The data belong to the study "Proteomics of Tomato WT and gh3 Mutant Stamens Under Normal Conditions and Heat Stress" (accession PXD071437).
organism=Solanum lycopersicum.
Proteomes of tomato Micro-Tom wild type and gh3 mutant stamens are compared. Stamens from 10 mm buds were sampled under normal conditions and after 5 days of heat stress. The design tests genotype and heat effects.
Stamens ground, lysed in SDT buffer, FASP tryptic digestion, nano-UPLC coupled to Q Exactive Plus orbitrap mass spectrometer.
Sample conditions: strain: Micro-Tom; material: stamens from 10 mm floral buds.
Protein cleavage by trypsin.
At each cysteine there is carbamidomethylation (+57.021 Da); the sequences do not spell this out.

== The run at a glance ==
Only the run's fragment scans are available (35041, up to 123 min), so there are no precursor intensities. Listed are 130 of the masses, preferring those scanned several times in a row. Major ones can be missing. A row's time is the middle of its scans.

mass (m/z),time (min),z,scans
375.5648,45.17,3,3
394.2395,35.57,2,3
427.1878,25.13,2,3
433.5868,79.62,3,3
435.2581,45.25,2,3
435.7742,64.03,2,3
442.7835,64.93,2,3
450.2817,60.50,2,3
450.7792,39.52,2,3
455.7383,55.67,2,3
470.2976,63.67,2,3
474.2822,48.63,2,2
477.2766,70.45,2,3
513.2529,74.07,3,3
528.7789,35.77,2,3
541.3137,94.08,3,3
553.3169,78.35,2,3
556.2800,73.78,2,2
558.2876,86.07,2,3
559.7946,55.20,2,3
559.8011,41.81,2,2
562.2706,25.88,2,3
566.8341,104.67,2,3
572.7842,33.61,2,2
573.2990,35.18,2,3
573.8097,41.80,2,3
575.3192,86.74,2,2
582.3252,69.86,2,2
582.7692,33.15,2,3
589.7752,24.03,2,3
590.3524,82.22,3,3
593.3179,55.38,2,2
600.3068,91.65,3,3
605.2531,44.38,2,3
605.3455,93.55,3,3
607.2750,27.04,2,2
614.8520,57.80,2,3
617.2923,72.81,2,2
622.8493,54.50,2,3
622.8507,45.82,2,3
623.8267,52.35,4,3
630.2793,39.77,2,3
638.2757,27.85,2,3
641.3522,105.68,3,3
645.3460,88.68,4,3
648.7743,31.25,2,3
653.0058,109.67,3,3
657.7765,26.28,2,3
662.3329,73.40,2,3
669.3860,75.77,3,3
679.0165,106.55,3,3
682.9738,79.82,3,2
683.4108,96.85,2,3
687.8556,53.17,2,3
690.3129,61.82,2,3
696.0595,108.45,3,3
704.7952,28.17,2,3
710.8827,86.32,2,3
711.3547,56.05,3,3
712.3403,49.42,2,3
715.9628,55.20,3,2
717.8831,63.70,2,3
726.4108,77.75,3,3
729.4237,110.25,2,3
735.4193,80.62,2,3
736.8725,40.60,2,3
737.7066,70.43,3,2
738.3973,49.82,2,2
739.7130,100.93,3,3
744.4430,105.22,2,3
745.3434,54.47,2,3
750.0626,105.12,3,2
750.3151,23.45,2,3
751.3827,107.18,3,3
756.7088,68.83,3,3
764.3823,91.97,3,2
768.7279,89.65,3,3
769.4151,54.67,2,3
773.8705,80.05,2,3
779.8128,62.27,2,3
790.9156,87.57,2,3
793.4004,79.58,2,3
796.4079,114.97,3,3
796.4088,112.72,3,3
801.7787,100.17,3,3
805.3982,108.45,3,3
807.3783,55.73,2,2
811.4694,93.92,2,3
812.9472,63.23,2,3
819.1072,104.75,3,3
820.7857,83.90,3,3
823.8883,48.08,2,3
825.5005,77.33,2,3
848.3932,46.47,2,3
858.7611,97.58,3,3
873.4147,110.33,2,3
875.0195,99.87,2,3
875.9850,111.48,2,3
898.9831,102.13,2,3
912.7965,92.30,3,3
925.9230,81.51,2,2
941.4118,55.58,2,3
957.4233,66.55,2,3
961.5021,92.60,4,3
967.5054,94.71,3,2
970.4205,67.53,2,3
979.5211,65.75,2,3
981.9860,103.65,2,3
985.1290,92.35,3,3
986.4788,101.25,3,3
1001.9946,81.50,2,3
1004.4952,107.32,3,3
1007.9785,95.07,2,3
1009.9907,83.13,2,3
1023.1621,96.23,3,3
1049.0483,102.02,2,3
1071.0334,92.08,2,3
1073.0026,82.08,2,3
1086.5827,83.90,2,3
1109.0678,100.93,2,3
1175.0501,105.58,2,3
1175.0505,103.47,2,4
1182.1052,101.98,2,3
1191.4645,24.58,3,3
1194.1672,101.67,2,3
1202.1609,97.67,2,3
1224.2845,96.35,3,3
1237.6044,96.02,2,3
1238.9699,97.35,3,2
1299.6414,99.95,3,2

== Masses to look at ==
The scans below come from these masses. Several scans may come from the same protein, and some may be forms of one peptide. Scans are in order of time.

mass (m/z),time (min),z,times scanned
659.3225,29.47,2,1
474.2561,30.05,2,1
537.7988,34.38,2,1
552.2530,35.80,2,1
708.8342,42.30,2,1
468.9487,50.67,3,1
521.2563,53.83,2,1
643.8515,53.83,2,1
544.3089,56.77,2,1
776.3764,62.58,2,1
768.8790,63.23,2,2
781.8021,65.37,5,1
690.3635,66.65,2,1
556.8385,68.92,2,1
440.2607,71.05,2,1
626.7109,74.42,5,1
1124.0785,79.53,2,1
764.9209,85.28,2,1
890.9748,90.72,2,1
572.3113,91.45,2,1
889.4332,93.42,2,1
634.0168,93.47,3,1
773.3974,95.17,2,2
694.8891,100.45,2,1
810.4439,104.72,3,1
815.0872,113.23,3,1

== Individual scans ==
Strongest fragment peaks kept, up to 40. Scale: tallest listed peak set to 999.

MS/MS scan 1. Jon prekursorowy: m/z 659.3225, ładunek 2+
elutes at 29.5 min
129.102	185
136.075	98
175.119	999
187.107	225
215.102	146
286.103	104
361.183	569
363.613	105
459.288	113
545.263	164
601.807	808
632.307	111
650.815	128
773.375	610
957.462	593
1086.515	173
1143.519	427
Fragment assignments:
175.119 y1
361.183 y3
773.375 y7
601.807 y11²⁺
215.102 b2
545.263 b5
957.462 b9
1143.519 b11
1086.515 y10-NH3
187.107 a2
650.815 prec-NH3²⁺
Peptide candidates:
- DVSSRPLSDADR (90%)

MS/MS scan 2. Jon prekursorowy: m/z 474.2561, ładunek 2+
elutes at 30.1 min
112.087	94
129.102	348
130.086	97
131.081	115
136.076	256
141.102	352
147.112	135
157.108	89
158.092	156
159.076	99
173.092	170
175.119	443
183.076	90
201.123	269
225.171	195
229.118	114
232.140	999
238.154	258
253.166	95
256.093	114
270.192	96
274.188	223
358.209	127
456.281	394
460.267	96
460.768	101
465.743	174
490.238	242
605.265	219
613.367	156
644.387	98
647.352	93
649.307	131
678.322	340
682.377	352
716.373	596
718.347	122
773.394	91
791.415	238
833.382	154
Fragment assignments:
175.119 y1
232.140 y2
678.322 y6
270.192 b2
716.373 b6
773.394 b7
157.108 y1-H2O
158.092 y1-NH3
253.166 b2-NH3
465.743 prec-NH3²⁺
112.087 R-NH3 immonium
136.076 Y immonium
Peptide candidates:
- RLPAYDGR (99%)

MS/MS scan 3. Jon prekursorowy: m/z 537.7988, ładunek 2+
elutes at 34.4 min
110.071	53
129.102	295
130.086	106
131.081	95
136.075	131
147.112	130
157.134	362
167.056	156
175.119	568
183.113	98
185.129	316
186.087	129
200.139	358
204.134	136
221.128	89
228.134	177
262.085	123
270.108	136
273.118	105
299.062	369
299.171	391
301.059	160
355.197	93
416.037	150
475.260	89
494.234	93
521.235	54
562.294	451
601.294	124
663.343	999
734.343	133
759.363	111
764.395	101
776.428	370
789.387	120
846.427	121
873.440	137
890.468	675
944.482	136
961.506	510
Fragment assignments:
175.119 y1
475.260 y4
562.294 y5
663.343 y6
776.428 y7
890.468 y8
961.506 y9
185.129 b2
299.171 b3
873.440 y8-NH3
944.482 y9-NH3
157.134 a2
186.087 internal AN
200.139 internal NL-CO
228.134 internal NL
Peptide candidates:
- IANLTSQATR (99%)

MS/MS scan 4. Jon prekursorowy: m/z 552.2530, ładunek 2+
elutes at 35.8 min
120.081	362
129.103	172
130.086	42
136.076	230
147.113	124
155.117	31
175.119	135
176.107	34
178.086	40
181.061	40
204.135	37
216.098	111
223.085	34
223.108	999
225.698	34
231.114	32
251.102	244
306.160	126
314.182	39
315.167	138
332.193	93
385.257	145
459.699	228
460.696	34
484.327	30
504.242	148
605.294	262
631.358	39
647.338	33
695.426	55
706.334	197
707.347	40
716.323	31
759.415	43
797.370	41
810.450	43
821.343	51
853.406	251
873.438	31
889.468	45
Fragment assignments:
147.113 y1
204.135 y2
332.193 y3
504.242 y5
605.294 y6
706.334 y7
853.406 y8
251.102 b2
129.103 y1-H2O
130.086 y1-NH3
314.182 y3-H2O
315.167 y3-NH3
223.108 a2
120.081 F immonium
136.076 Y immonium
Peptide candidates:
- SYFTTGDQGK (99%)

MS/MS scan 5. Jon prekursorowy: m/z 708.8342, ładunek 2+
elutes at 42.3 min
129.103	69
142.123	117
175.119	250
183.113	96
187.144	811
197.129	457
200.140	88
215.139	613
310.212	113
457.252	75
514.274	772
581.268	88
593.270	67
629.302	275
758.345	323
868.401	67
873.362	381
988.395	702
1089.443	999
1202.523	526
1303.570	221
Fragment assignments:
175.119 y1
457.252 y5
514.274 y6
629.302 y7
758.345 y8
873.362 y9
988.395 y10
1089.443 y11
1202.523 y12
1303.570 y13
215.139 b2
197.129 b2-H2O
310.212 b3-H2O
187.144 a2
Peptide candidates:
- ITLTDDEDGPGGAR (99%)

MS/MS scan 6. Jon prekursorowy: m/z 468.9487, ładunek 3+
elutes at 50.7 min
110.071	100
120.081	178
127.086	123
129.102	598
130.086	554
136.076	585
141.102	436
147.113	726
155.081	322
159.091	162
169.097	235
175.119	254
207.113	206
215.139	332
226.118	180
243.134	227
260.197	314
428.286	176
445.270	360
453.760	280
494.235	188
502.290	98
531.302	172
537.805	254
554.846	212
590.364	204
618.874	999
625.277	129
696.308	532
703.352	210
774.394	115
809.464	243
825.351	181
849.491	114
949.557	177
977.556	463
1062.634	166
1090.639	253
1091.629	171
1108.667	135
Fragment assignments:
147.113 y1
260.197 y2
428.286 y4
554.846 y11²⁺
590.364 y12²⁺
618.874 y13²⁺
445.270 y14³⁺
169.097 b2
226.118 b3
977.556 b11
537.805 b12²⁺
129.102 y1-H2O
130.086 y1-NH3
494.235 b7-H2O
141.102 a2
949.557 a11
127.086 internal PG-CO
155.081 internal PG
Peptide candidates:
- APGAGSAVRPLPALK (99%)

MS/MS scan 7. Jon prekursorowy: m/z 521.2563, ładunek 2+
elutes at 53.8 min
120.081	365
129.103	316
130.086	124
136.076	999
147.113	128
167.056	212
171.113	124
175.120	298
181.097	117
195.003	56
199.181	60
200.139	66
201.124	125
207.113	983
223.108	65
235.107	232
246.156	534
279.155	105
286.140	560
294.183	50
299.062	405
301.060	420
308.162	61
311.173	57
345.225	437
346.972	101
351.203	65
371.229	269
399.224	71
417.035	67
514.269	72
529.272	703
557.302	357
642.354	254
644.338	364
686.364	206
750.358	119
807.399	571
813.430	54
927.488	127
Fragment assignments:
175.120 y1
345.225 y3
557.302 y5
279.155 y5²⁺
644.338 y6
807.399 y7
235.107 b2
207.113 a2
120.081 F immonium
136.076 Y immonium
Peptide candidates:
- SFYSPDLGR (90%)
Likely interfering peptide: LGDIIPADAR (2+), giving b2 171.113, y2 246.156, b3 286.140, b4 399.224, y5 529.272, y6 642.354, y9 927.488

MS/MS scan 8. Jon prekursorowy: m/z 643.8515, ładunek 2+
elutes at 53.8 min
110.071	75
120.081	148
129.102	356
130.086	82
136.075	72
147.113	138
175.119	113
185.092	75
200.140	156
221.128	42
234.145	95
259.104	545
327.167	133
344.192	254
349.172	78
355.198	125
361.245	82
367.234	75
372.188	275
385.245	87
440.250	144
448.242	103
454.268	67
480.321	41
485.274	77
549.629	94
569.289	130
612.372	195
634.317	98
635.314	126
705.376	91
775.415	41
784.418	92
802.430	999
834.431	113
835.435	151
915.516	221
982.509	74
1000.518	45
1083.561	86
Fragment assignments:
147.113 y1
234.145 y2
349.172 y3
448.242 y4
705.376 y7
802.430 y8
915.516 y9
259.104 b3
372.188 b4
485.274 b5
129.102 y1-H2O
130.086 y1-NH3
784.418 y8-H2O
344.192 a4
355.198 internal PGTV
454.268 internal PGTVV
Peptide candidates:
- SGNIIPGTVVDSK (65%)
- SGNILPGTVVDSK (35%)
These differ only by I and L, which have the same mass.

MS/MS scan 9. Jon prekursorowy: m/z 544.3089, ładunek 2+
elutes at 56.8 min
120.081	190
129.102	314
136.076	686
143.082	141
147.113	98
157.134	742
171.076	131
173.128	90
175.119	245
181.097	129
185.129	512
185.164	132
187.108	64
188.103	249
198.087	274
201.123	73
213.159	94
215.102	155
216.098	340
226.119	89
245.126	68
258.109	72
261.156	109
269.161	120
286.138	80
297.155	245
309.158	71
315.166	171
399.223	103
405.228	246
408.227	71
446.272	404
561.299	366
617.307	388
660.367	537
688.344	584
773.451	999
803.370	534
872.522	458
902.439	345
Fragment assignments:
175.119 y1
446.272 y4
561.299 y5
660.367 y6
773.451 y7
872.522 y8
216.098 b2
315.166 b3
245.126 y2-NH3
198.087 b2-H2O
297.155 b3-H2O
188.103 a2
157.134 internal AI-CO
173.128 internal TV-CO
185.129 internal AI
185.164 internal VL-CO
187.108 internal VD-CO
201.123 internal TV
213.159 internal VL
215.102 internal VD
286.138 internal VDA
399.223 internal LVDA
Peptide candidates:
- NTVLVDAISR (99%)

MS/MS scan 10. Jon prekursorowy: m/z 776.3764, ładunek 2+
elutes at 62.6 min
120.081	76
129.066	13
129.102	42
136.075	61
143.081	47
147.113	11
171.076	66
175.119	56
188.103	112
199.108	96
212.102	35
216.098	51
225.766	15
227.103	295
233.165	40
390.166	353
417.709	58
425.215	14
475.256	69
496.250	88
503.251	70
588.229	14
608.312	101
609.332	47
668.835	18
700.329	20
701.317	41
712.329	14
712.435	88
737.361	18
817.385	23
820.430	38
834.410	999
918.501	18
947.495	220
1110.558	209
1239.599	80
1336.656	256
Fragment assignments:
175.119 y1
608.312 y5
737.361 y6
834.410 y7
417.709 y7²⁺
947.495 y8
1110.558 y9
1239.599 y10
1336.656 y11
668.835 y11²⁺
216.098 b2
817.385 y7-NH3
588.229 b5-NH3
700.329 b6-H2O
701.317 b6-NH3
188.103 a2
199.108 internal TP
227.103 internal PE
390.166 internal PEY
503.251 internal PEYL
120.081 F immonium
136.075 Y immonium
Peptide candidates:
- NTPEYLPEGFQTR (99%)

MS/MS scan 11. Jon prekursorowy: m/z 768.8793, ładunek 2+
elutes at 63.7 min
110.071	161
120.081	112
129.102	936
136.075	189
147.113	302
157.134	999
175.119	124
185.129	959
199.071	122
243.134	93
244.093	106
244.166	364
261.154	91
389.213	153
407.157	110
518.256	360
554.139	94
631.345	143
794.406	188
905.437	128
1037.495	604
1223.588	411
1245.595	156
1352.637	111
Fragment assignments:
147.113 y1
261.154 y2
389.213 y3
518.256 y4
631.345 y5
794.406 y6
1037.495 y8
1223.588 y10
1352.637 y11
185.129 b2
129.102 y1-H2O
905.437 y7-NH3
157.134 a2
243.134 internal LE
244.093 internal DQ
407.157 internal DQY
136.075 Y immonium
Peptide candidates:
- ALESVDQYLEQNK (99%)

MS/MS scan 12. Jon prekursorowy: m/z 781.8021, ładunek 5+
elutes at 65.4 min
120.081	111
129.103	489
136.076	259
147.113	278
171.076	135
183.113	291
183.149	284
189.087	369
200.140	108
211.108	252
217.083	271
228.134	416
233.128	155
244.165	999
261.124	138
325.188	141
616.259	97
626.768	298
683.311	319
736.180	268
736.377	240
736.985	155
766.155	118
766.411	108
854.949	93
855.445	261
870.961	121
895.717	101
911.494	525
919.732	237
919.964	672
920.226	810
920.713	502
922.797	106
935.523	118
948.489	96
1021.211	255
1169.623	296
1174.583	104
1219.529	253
Fragment assignments: no ion series assigned
Peptide candidates: unassigned

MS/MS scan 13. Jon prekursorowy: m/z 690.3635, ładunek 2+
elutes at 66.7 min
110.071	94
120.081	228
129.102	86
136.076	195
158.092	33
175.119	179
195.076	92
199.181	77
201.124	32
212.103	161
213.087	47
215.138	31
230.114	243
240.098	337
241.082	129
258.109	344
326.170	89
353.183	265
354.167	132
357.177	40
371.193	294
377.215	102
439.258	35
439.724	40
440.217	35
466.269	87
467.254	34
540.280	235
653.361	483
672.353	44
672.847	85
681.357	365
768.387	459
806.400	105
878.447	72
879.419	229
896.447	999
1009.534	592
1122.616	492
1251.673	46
Fragment assignments:
175.119 y1
377.215 y3
540.280 y4
653.361 y5
768.387 y6
896.447 y7
1009.534 y8
1122.616 y9
258.109 b2
371.193 b3
158.092 y1-NH3
878.447 y7-H2O
879.419 y7-NH3
439.724 y7-H2O²⁺
440.217 y7-NH3²⁺
240.098 b2-H2O
241.082 b2-NH3
353.183 b3-H2O
354.167 b3-NH3
466.269 b4-H2O
467.254 b4-NH3
230.114 a2
681.357 prec-H2O²⁺
357.177 internal IQD
136.076 Y immonium
Peptide candidates:
- QELIQDLYTTR (99%)

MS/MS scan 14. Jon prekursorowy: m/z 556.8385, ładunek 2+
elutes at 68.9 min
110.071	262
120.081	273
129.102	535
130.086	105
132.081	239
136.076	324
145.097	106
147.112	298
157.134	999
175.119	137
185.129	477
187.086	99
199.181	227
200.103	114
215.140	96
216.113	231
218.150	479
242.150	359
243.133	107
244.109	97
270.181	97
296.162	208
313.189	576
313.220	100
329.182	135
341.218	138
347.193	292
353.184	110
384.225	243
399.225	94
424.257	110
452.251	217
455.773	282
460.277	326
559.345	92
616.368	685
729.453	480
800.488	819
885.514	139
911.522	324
Fragment assignments:
147.112 y1
218.150 y2
347.193 y3
460.277 y4
559.345 y5
616.368 y6
729.453 y7
800.488 y8
185.129 b2
313.189 b3
384.225 b4
129.102 y1-H2O
130.086 y1-NH3
329.182 y3-H2O
911.522 y9-NH3
455.773 y9-H2O²⁺
296.162 b3-NH3
157.134 a2
200.103 internal QA
215.140 internal LE-CO
242.150 internal LQ
243.133 internal LE
270.181 internal LGV
341.218 internal ALGV
399.225 internal GVLE
Peptide candidates:
- ALQALGVLEAK (99%)

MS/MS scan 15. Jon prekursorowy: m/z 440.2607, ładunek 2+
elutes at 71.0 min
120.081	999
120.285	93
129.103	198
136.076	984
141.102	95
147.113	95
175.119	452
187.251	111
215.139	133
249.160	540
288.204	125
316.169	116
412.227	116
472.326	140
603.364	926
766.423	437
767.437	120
Fragment assignments:
175.119 y1
288.204 y2
472.326 y4
603.364 y5
766.423 y6
249.160 a2
316.169 internal MAL
136.076 Y immonium
Peptide candidates:
- IYMALLR (95%)

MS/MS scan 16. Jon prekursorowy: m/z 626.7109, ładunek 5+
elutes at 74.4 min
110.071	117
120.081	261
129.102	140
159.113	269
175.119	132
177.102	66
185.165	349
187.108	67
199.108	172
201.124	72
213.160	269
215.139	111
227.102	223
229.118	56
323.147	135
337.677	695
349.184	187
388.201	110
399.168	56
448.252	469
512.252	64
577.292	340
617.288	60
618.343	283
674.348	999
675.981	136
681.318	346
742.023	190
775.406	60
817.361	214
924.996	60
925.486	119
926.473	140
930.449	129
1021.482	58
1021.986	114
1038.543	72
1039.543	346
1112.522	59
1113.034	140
Fragment assignments:
175.119 y1
349.184 y3
448.252 y4
577.292 y5
674.348 y6
337.677 y6²⁺
388.201 y7²⁺
323.147 b3
617.288 b5
817.361 b7
930.449 b8
1021.482 b17²⁺
681.318 b17³⁺
1112.522 b19-H2O²⁺
159.113 internal VS-CO
187.108 internal VS
199.108 internal TP
201.124 internal VT
215.139 internal TI
227.102 internal PE
229.118 internal DL
110.071 H immonium
120.081 F immonium
1021.986 b17²⁺ iso1
Peptide candidates:
- ANHFFAELPDKDLHQYDVTITPEVSSR (90%)

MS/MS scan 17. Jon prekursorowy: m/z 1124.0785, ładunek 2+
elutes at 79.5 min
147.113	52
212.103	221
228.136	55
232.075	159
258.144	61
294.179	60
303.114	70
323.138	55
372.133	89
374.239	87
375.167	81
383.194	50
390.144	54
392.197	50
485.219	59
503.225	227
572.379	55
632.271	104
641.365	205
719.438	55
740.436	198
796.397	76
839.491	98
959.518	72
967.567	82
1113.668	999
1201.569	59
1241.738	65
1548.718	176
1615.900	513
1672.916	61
Fragment assignments:
147.113 y1
374.239 y3
572.379 y5
719.438 y6
1113.668 y10
1241.738 y11
1615.900 y14
232.075 b2
303.114 b3
390.144 b4
503.225 b5
632.271 b6
258.144 y2-NH3
372.133 b4-H2O
485.219 b5-H2O
212.103 internal PN
228.136 internal VQ
294.179 internal PPV
375.167 internal PNY
641.365 internal PPVTFV
Peptide candidates:
- ACASLEPNYQPPVTFVVVQK (99%)

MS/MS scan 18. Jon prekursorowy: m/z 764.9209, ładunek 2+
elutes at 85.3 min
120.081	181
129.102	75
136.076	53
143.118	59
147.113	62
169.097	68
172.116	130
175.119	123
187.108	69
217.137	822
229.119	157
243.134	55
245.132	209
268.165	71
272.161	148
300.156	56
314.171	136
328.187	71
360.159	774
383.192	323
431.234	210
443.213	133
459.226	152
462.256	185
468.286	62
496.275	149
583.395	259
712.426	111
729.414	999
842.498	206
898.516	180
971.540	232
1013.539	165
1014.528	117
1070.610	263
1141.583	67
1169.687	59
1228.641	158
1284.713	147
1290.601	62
Fragment assignments:
147.113 y1
462.256 y4
729.414 y7
842.498 y8
971.540 y9
1070.610 y10
1169.687 y11
1284.713 y12
245.132 b2
360.159 b3
459.226 b4
129.102 y1-H2O
217.137 a2
431.234 a4
169.097 internal PA
229.119 internal ID
243.134 internal EI
268.165 internal PAV
314.171 internal DVV
328.187 internal IDV
383.192 internal PAVD
443.213 internal DVVE
496.275 internal PAVDI
Peptide candidates:
- MIDVVEIPAVDISK (99%)

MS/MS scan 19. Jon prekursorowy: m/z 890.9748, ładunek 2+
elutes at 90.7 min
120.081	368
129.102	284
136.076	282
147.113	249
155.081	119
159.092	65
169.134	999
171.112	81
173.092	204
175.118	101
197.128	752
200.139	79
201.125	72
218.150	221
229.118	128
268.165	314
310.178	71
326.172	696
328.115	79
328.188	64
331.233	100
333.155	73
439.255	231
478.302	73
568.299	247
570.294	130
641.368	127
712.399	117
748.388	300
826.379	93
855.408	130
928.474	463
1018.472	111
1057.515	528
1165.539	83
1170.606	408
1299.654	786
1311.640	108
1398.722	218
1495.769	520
Fragment assignments:
147.113 y1
218.150 y2
331.233 y3
478.302 y4
641.368 y5
712.399 y6
928.474 y8
1057.515 y9
1170.606 y10
1299.654 y11
1398.722 y12
1495.769 y13
748.388 y13²⁺
173.092 b2
129.102 y1-H2O
200.139 y2-H2O
201.125 y2-NH3
155.081 b2-H2O
268.165 b3-H2O
169.134 internal PV-CO
197.128 internal PV
229.118 internal VE
326.172 internal PVE
439.255 internal IPVE
568.299 internal PVELE
120.081 F immonium
136.076 Y immonium
Peptide candidates:
- ATIPVELESEAYFIAK (99%)

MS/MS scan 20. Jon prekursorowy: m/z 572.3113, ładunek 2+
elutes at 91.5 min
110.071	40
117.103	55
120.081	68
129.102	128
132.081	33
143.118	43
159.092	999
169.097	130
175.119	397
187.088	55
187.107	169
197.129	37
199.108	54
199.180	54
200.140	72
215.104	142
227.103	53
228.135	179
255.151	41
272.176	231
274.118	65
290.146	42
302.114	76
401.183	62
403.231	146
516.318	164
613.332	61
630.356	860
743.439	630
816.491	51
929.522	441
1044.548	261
Fragment assignments:
175.119 y1
290.146 y2
403.231 y3
516.318 y4
630.356 y5
743.439 y6
929.522 y7
1044.548 y8
215.104 b2
401.183 b3
613.332 y5-NH3
187.107 a2
200.140 internal IN-CO
228.135 internal IN
274.118 internal DW-CO
302.114 internal DW
159.092 W immonium
Peptide candidates:
- VDWINLLDR (99%)

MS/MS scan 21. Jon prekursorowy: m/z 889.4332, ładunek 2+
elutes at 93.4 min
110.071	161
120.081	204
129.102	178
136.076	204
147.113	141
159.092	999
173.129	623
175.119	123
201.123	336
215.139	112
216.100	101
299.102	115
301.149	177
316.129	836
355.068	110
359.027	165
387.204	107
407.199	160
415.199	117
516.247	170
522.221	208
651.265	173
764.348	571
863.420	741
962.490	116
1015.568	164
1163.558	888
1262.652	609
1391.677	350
Fragment assignments:
147.113 y1
407.199 y3
522.221 y4
651.265 y5
764.348 y6
863.420 y7
962.490 y8
1163.558 y10
1262.652 y11
1391.677 y12
201.123 b2
387.204 b3
516.247 b4
129.102 y1-H2O
173.129 a2
301.149 internal VSN
316.129 internal WE
415.199 internal VWE
159.092 W immonium
Peptide candidates:
- TVWEVSNVVLEDMEK (99%)

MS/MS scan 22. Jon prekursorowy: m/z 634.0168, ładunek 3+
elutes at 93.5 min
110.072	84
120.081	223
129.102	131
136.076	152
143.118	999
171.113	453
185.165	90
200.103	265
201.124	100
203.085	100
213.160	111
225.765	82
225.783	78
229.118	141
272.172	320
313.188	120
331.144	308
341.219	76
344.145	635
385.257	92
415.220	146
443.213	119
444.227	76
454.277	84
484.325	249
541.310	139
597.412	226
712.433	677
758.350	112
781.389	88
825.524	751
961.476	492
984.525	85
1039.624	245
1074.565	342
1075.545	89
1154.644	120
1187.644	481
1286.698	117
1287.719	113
Fragment assignments:
454.277 y4
541.310 y5
961.476 y8
1074.565 y9
1187.644 y10
1286.698 y11
171.113 b2
129.102 y1-H2O
781.389 y7-NH3
143.118 a2
313.188 internal AQL
331.144 internal MAQ
341.219 internal QLV
444.227 internal MAQL
110.072 H immonium
136.076 Y immonium
Peptide candidates:
- AVMAQLVLLYQESHLGK (90%)
Likely interfering peptide: LDDVIDLVIPR (2+), giving b2 229.118, y2 272.172, b3 344.145, y3 385.257, b4 443.213, y4 484.325, y5 597.412, y6 712.433, y7 825.524, y10 1154.644

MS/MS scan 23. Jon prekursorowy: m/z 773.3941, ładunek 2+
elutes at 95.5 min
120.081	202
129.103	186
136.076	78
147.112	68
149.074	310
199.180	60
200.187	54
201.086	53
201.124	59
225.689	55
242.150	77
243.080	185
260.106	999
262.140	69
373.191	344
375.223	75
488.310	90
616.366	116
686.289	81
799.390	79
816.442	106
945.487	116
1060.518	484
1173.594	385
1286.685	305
Fragment assignments:
147.112 y1
262.140 y2
375.223 y3
488.310 y4
616.366 y5
816.442 y7
945.487 y8
1060.518 y9
1173.594 y10
1286.685 y11
260.106 b2
373.191 b3
129.103 y1-H2O
243.080 b2-NH3
201.086 internal EA
242.150 internal QL
Peptide candidates:
- MQLIDEAEQLLDK (99%)

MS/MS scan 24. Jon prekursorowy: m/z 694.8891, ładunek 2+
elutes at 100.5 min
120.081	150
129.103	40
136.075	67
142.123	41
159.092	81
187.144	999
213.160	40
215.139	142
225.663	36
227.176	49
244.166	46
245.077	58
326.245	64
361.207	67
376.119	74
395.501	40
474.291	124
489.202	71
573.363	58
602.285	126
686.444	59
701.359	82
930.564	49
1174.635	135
Fragment assignments:
361.207 y3
474.291 y4
573.363 y5
686.444 y6
930.564 y8
1174.635 y10
215.139 b2
129.103 y1-H2O
187.144 a2
213.160 internal LV
227.176 internal LL
245.077 internal DE
326.245 internal LLV
376.119 internal DEM
489.202 internal IDEM
Peptide candidates:
- TIDEMLLVIVDK (99%)

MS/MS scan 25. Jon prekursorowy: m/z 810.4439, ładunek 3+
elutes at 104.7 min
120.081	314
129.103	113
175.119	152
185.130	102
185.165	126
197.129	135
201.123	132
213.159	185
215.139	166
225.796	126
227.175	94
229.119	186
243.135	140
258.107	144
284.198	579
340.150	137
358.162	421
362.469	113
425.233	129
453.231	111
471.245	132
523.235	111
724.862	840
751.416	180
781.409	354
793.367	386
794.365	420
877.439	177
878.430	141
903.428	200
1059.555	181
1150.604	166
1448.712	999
Fragment assignments:
175.119 y1
751.416 y6
1448.712 y13
724.862 y13²⁺
781.409 y14²⁺
243.135 b2
358.162 b3
471.245 b4
340.150 b3-H2O
453.231 b4-H2O
215.139 a2
185.130 internal AI
185.165 internal LV-CO
201.123 internal SL
213.159 internal LV
227.175 internal LL
229.119 internal LD
284.198 internal LVA
Peptide candidates:
- ELDLLVAILPDNNGSLYGDLKR picked at isotope +1 (90%)

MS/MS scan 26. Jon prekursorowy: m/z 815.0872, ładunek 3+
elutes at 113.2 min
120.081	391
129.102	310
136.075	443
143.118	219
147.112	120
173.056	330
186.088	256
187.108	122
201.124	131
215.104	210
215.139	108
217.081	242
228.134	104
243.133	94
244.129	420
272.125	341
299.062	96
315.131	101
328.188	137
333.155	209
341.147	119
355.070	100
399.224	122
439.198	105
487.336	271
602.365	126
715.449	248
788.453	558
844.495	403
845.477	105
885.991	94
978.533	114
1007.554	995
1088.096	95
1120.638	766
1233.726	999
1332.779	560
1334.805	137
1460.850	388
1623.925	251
Fragment assignments:
147.112 y1
487.336 y4
602.365 y5
715.449 y6
844.495 y7
1007.554 y8
1120.638 y9
1233.726 y10
1332.779 y11
1460.850 y12
1623.925 y13
885.991 y14²⁺
978.533 y16²⁺
173.056 b2
272.125 b3
129.102 y1-H2O
341.147 b4-H2O
244.129 a3
186.088 internal GQ
187.108 internal VS
215.139 internal EL-CO
217.081 internal SE
228.134 internal QV
243.133 internal EL
315.131 internal EGQ
333.155 internal GQF
439.198 internal QFY
120.081 F immonium
136.075 Y immonium
Peptide candidates:
- DGVSEGQFYQVLLYELDAIRK (99%)

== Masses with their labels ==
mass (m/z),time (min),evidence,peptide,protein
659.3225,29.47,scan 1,DVSSRPLSDADR,AGO1-2
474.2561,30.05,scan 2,RLPAYDGR,AGO1-2
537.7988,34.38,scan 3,IANLTSQATR,AGO1-2
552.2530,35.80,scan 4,SYFTTGDQGK,Glycosyltransferase (A0A3Q7FVA6)
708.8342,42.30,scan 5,ITLTDDEDGPGGAR,AGO1-2
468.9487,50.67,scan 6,APGAGSAVRPLPALK,AGO1-2
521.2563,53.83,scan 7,SFYSPDLGR,AGO1-2 (or a close relative)
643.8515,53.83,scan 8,SGNIIPGTVVDSK (I or L uncertain),AGO1-2
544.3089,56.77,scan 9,NTVLVDAISR,AGO1-2
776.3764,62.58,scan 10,NTPEYLPEGFQTR,Glycosyltransferase (A0A3Q7FVA6)
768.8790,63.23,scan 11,ALESVDQYLEQNK,qpt
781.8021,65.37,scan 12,not assigned,-
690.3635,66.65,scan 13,QELIQDLYTTR,AGO1-2
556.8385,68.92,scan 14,ALQALGVLEAK,Pentacotripeptide-repeat region of PRORP domain-containing protein (A0A3Q7HAB9)
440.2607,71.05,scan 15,IYMALLR,Pentacotripeptide-repeat region of PRORP domain-containing protein (A0A3Q7HAB9)
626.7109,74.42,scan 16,ANHFFAELPDKDLHQYDVTITPEVSSR,AGO1-2
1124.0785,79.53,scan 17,ACASLEPNYQPPVTFVVVQK,AGO1-2
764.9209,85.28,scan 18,MIDVVEIPAVDISK,Glycosyltransferase (A0A3Q7FVA6)
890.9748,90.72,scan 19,ATIPVELESEAYFIAK,qpt
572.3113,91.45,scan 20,VDWINLLDR,Pentacotripeptide-repeat region of PRORP domain-containing protein (A0A3Q7HAB9)
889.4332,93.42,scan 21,TVWEVSNVVLEDMEK,Pentacotripeptide-repeat region of PRORP domain-containing protein (A0A3Q7HAB9)
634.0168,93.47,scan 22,AVMAQLVLLYQESHLGK,AGO1-2
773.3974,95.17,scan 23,MQLIDEAEQLLDK,Pentacotripeptide-repeat region of PRORP domain-containing protein (A0A3Q7HAB9)
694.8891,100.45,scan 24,TIDEMLLVIVDK,Pentacotripeptide-repeat region of PRORP domain-containing protein (A0A3Q7HAB9)
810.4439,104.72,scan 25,ELDLLVAILPDNNGSLYGDLKR picked at isotope +1,AGO1-2
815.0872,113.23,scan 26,DGVSEGQFYQVLLYELDAIRK,AGO1-2

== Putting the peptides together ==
- Scans 1, 2, 3, 5, 6, 7, 8, 9, 13, 16, 17, 22, 25 and 26: 14 peptides of Argonaute1-2 (AGO1-2, K4NPL2). These scans cover residues 297-323, 328-352, 370-383, 440-448, 501-512, 538-547, 775-796, 837-846, 902-912, 948-988, 1008-1020 and 1128-1142 of its 1152 residues. 1 of the peptides could also come from a close relative.
- Scans 4, 10 and 18: 3 peptides of Glycosyltransferase (LOC101256157, A0A3Q7FVA6). These scans cover residues 64-77 and 322-344 of its 490 residues.
- Scans 11 and 19: 2 peptides of nicotinate-nucleotide diphosphorylase (carboxylating) (qpt, A0A3Q7GDX3). These scans cover residues 74-89 and 222-234 of its 353 residues.
- Scans 14, 15, 20, 21, 23 and 24: 6 peptides of Pentacotripeptide-repeat region of PRORP domain-containing protein (A0A3Q7HAB9). These scans cover residues 117-128, 158-172, 332-340, 433-439, 549-561 and 590-600 of its 729 residues.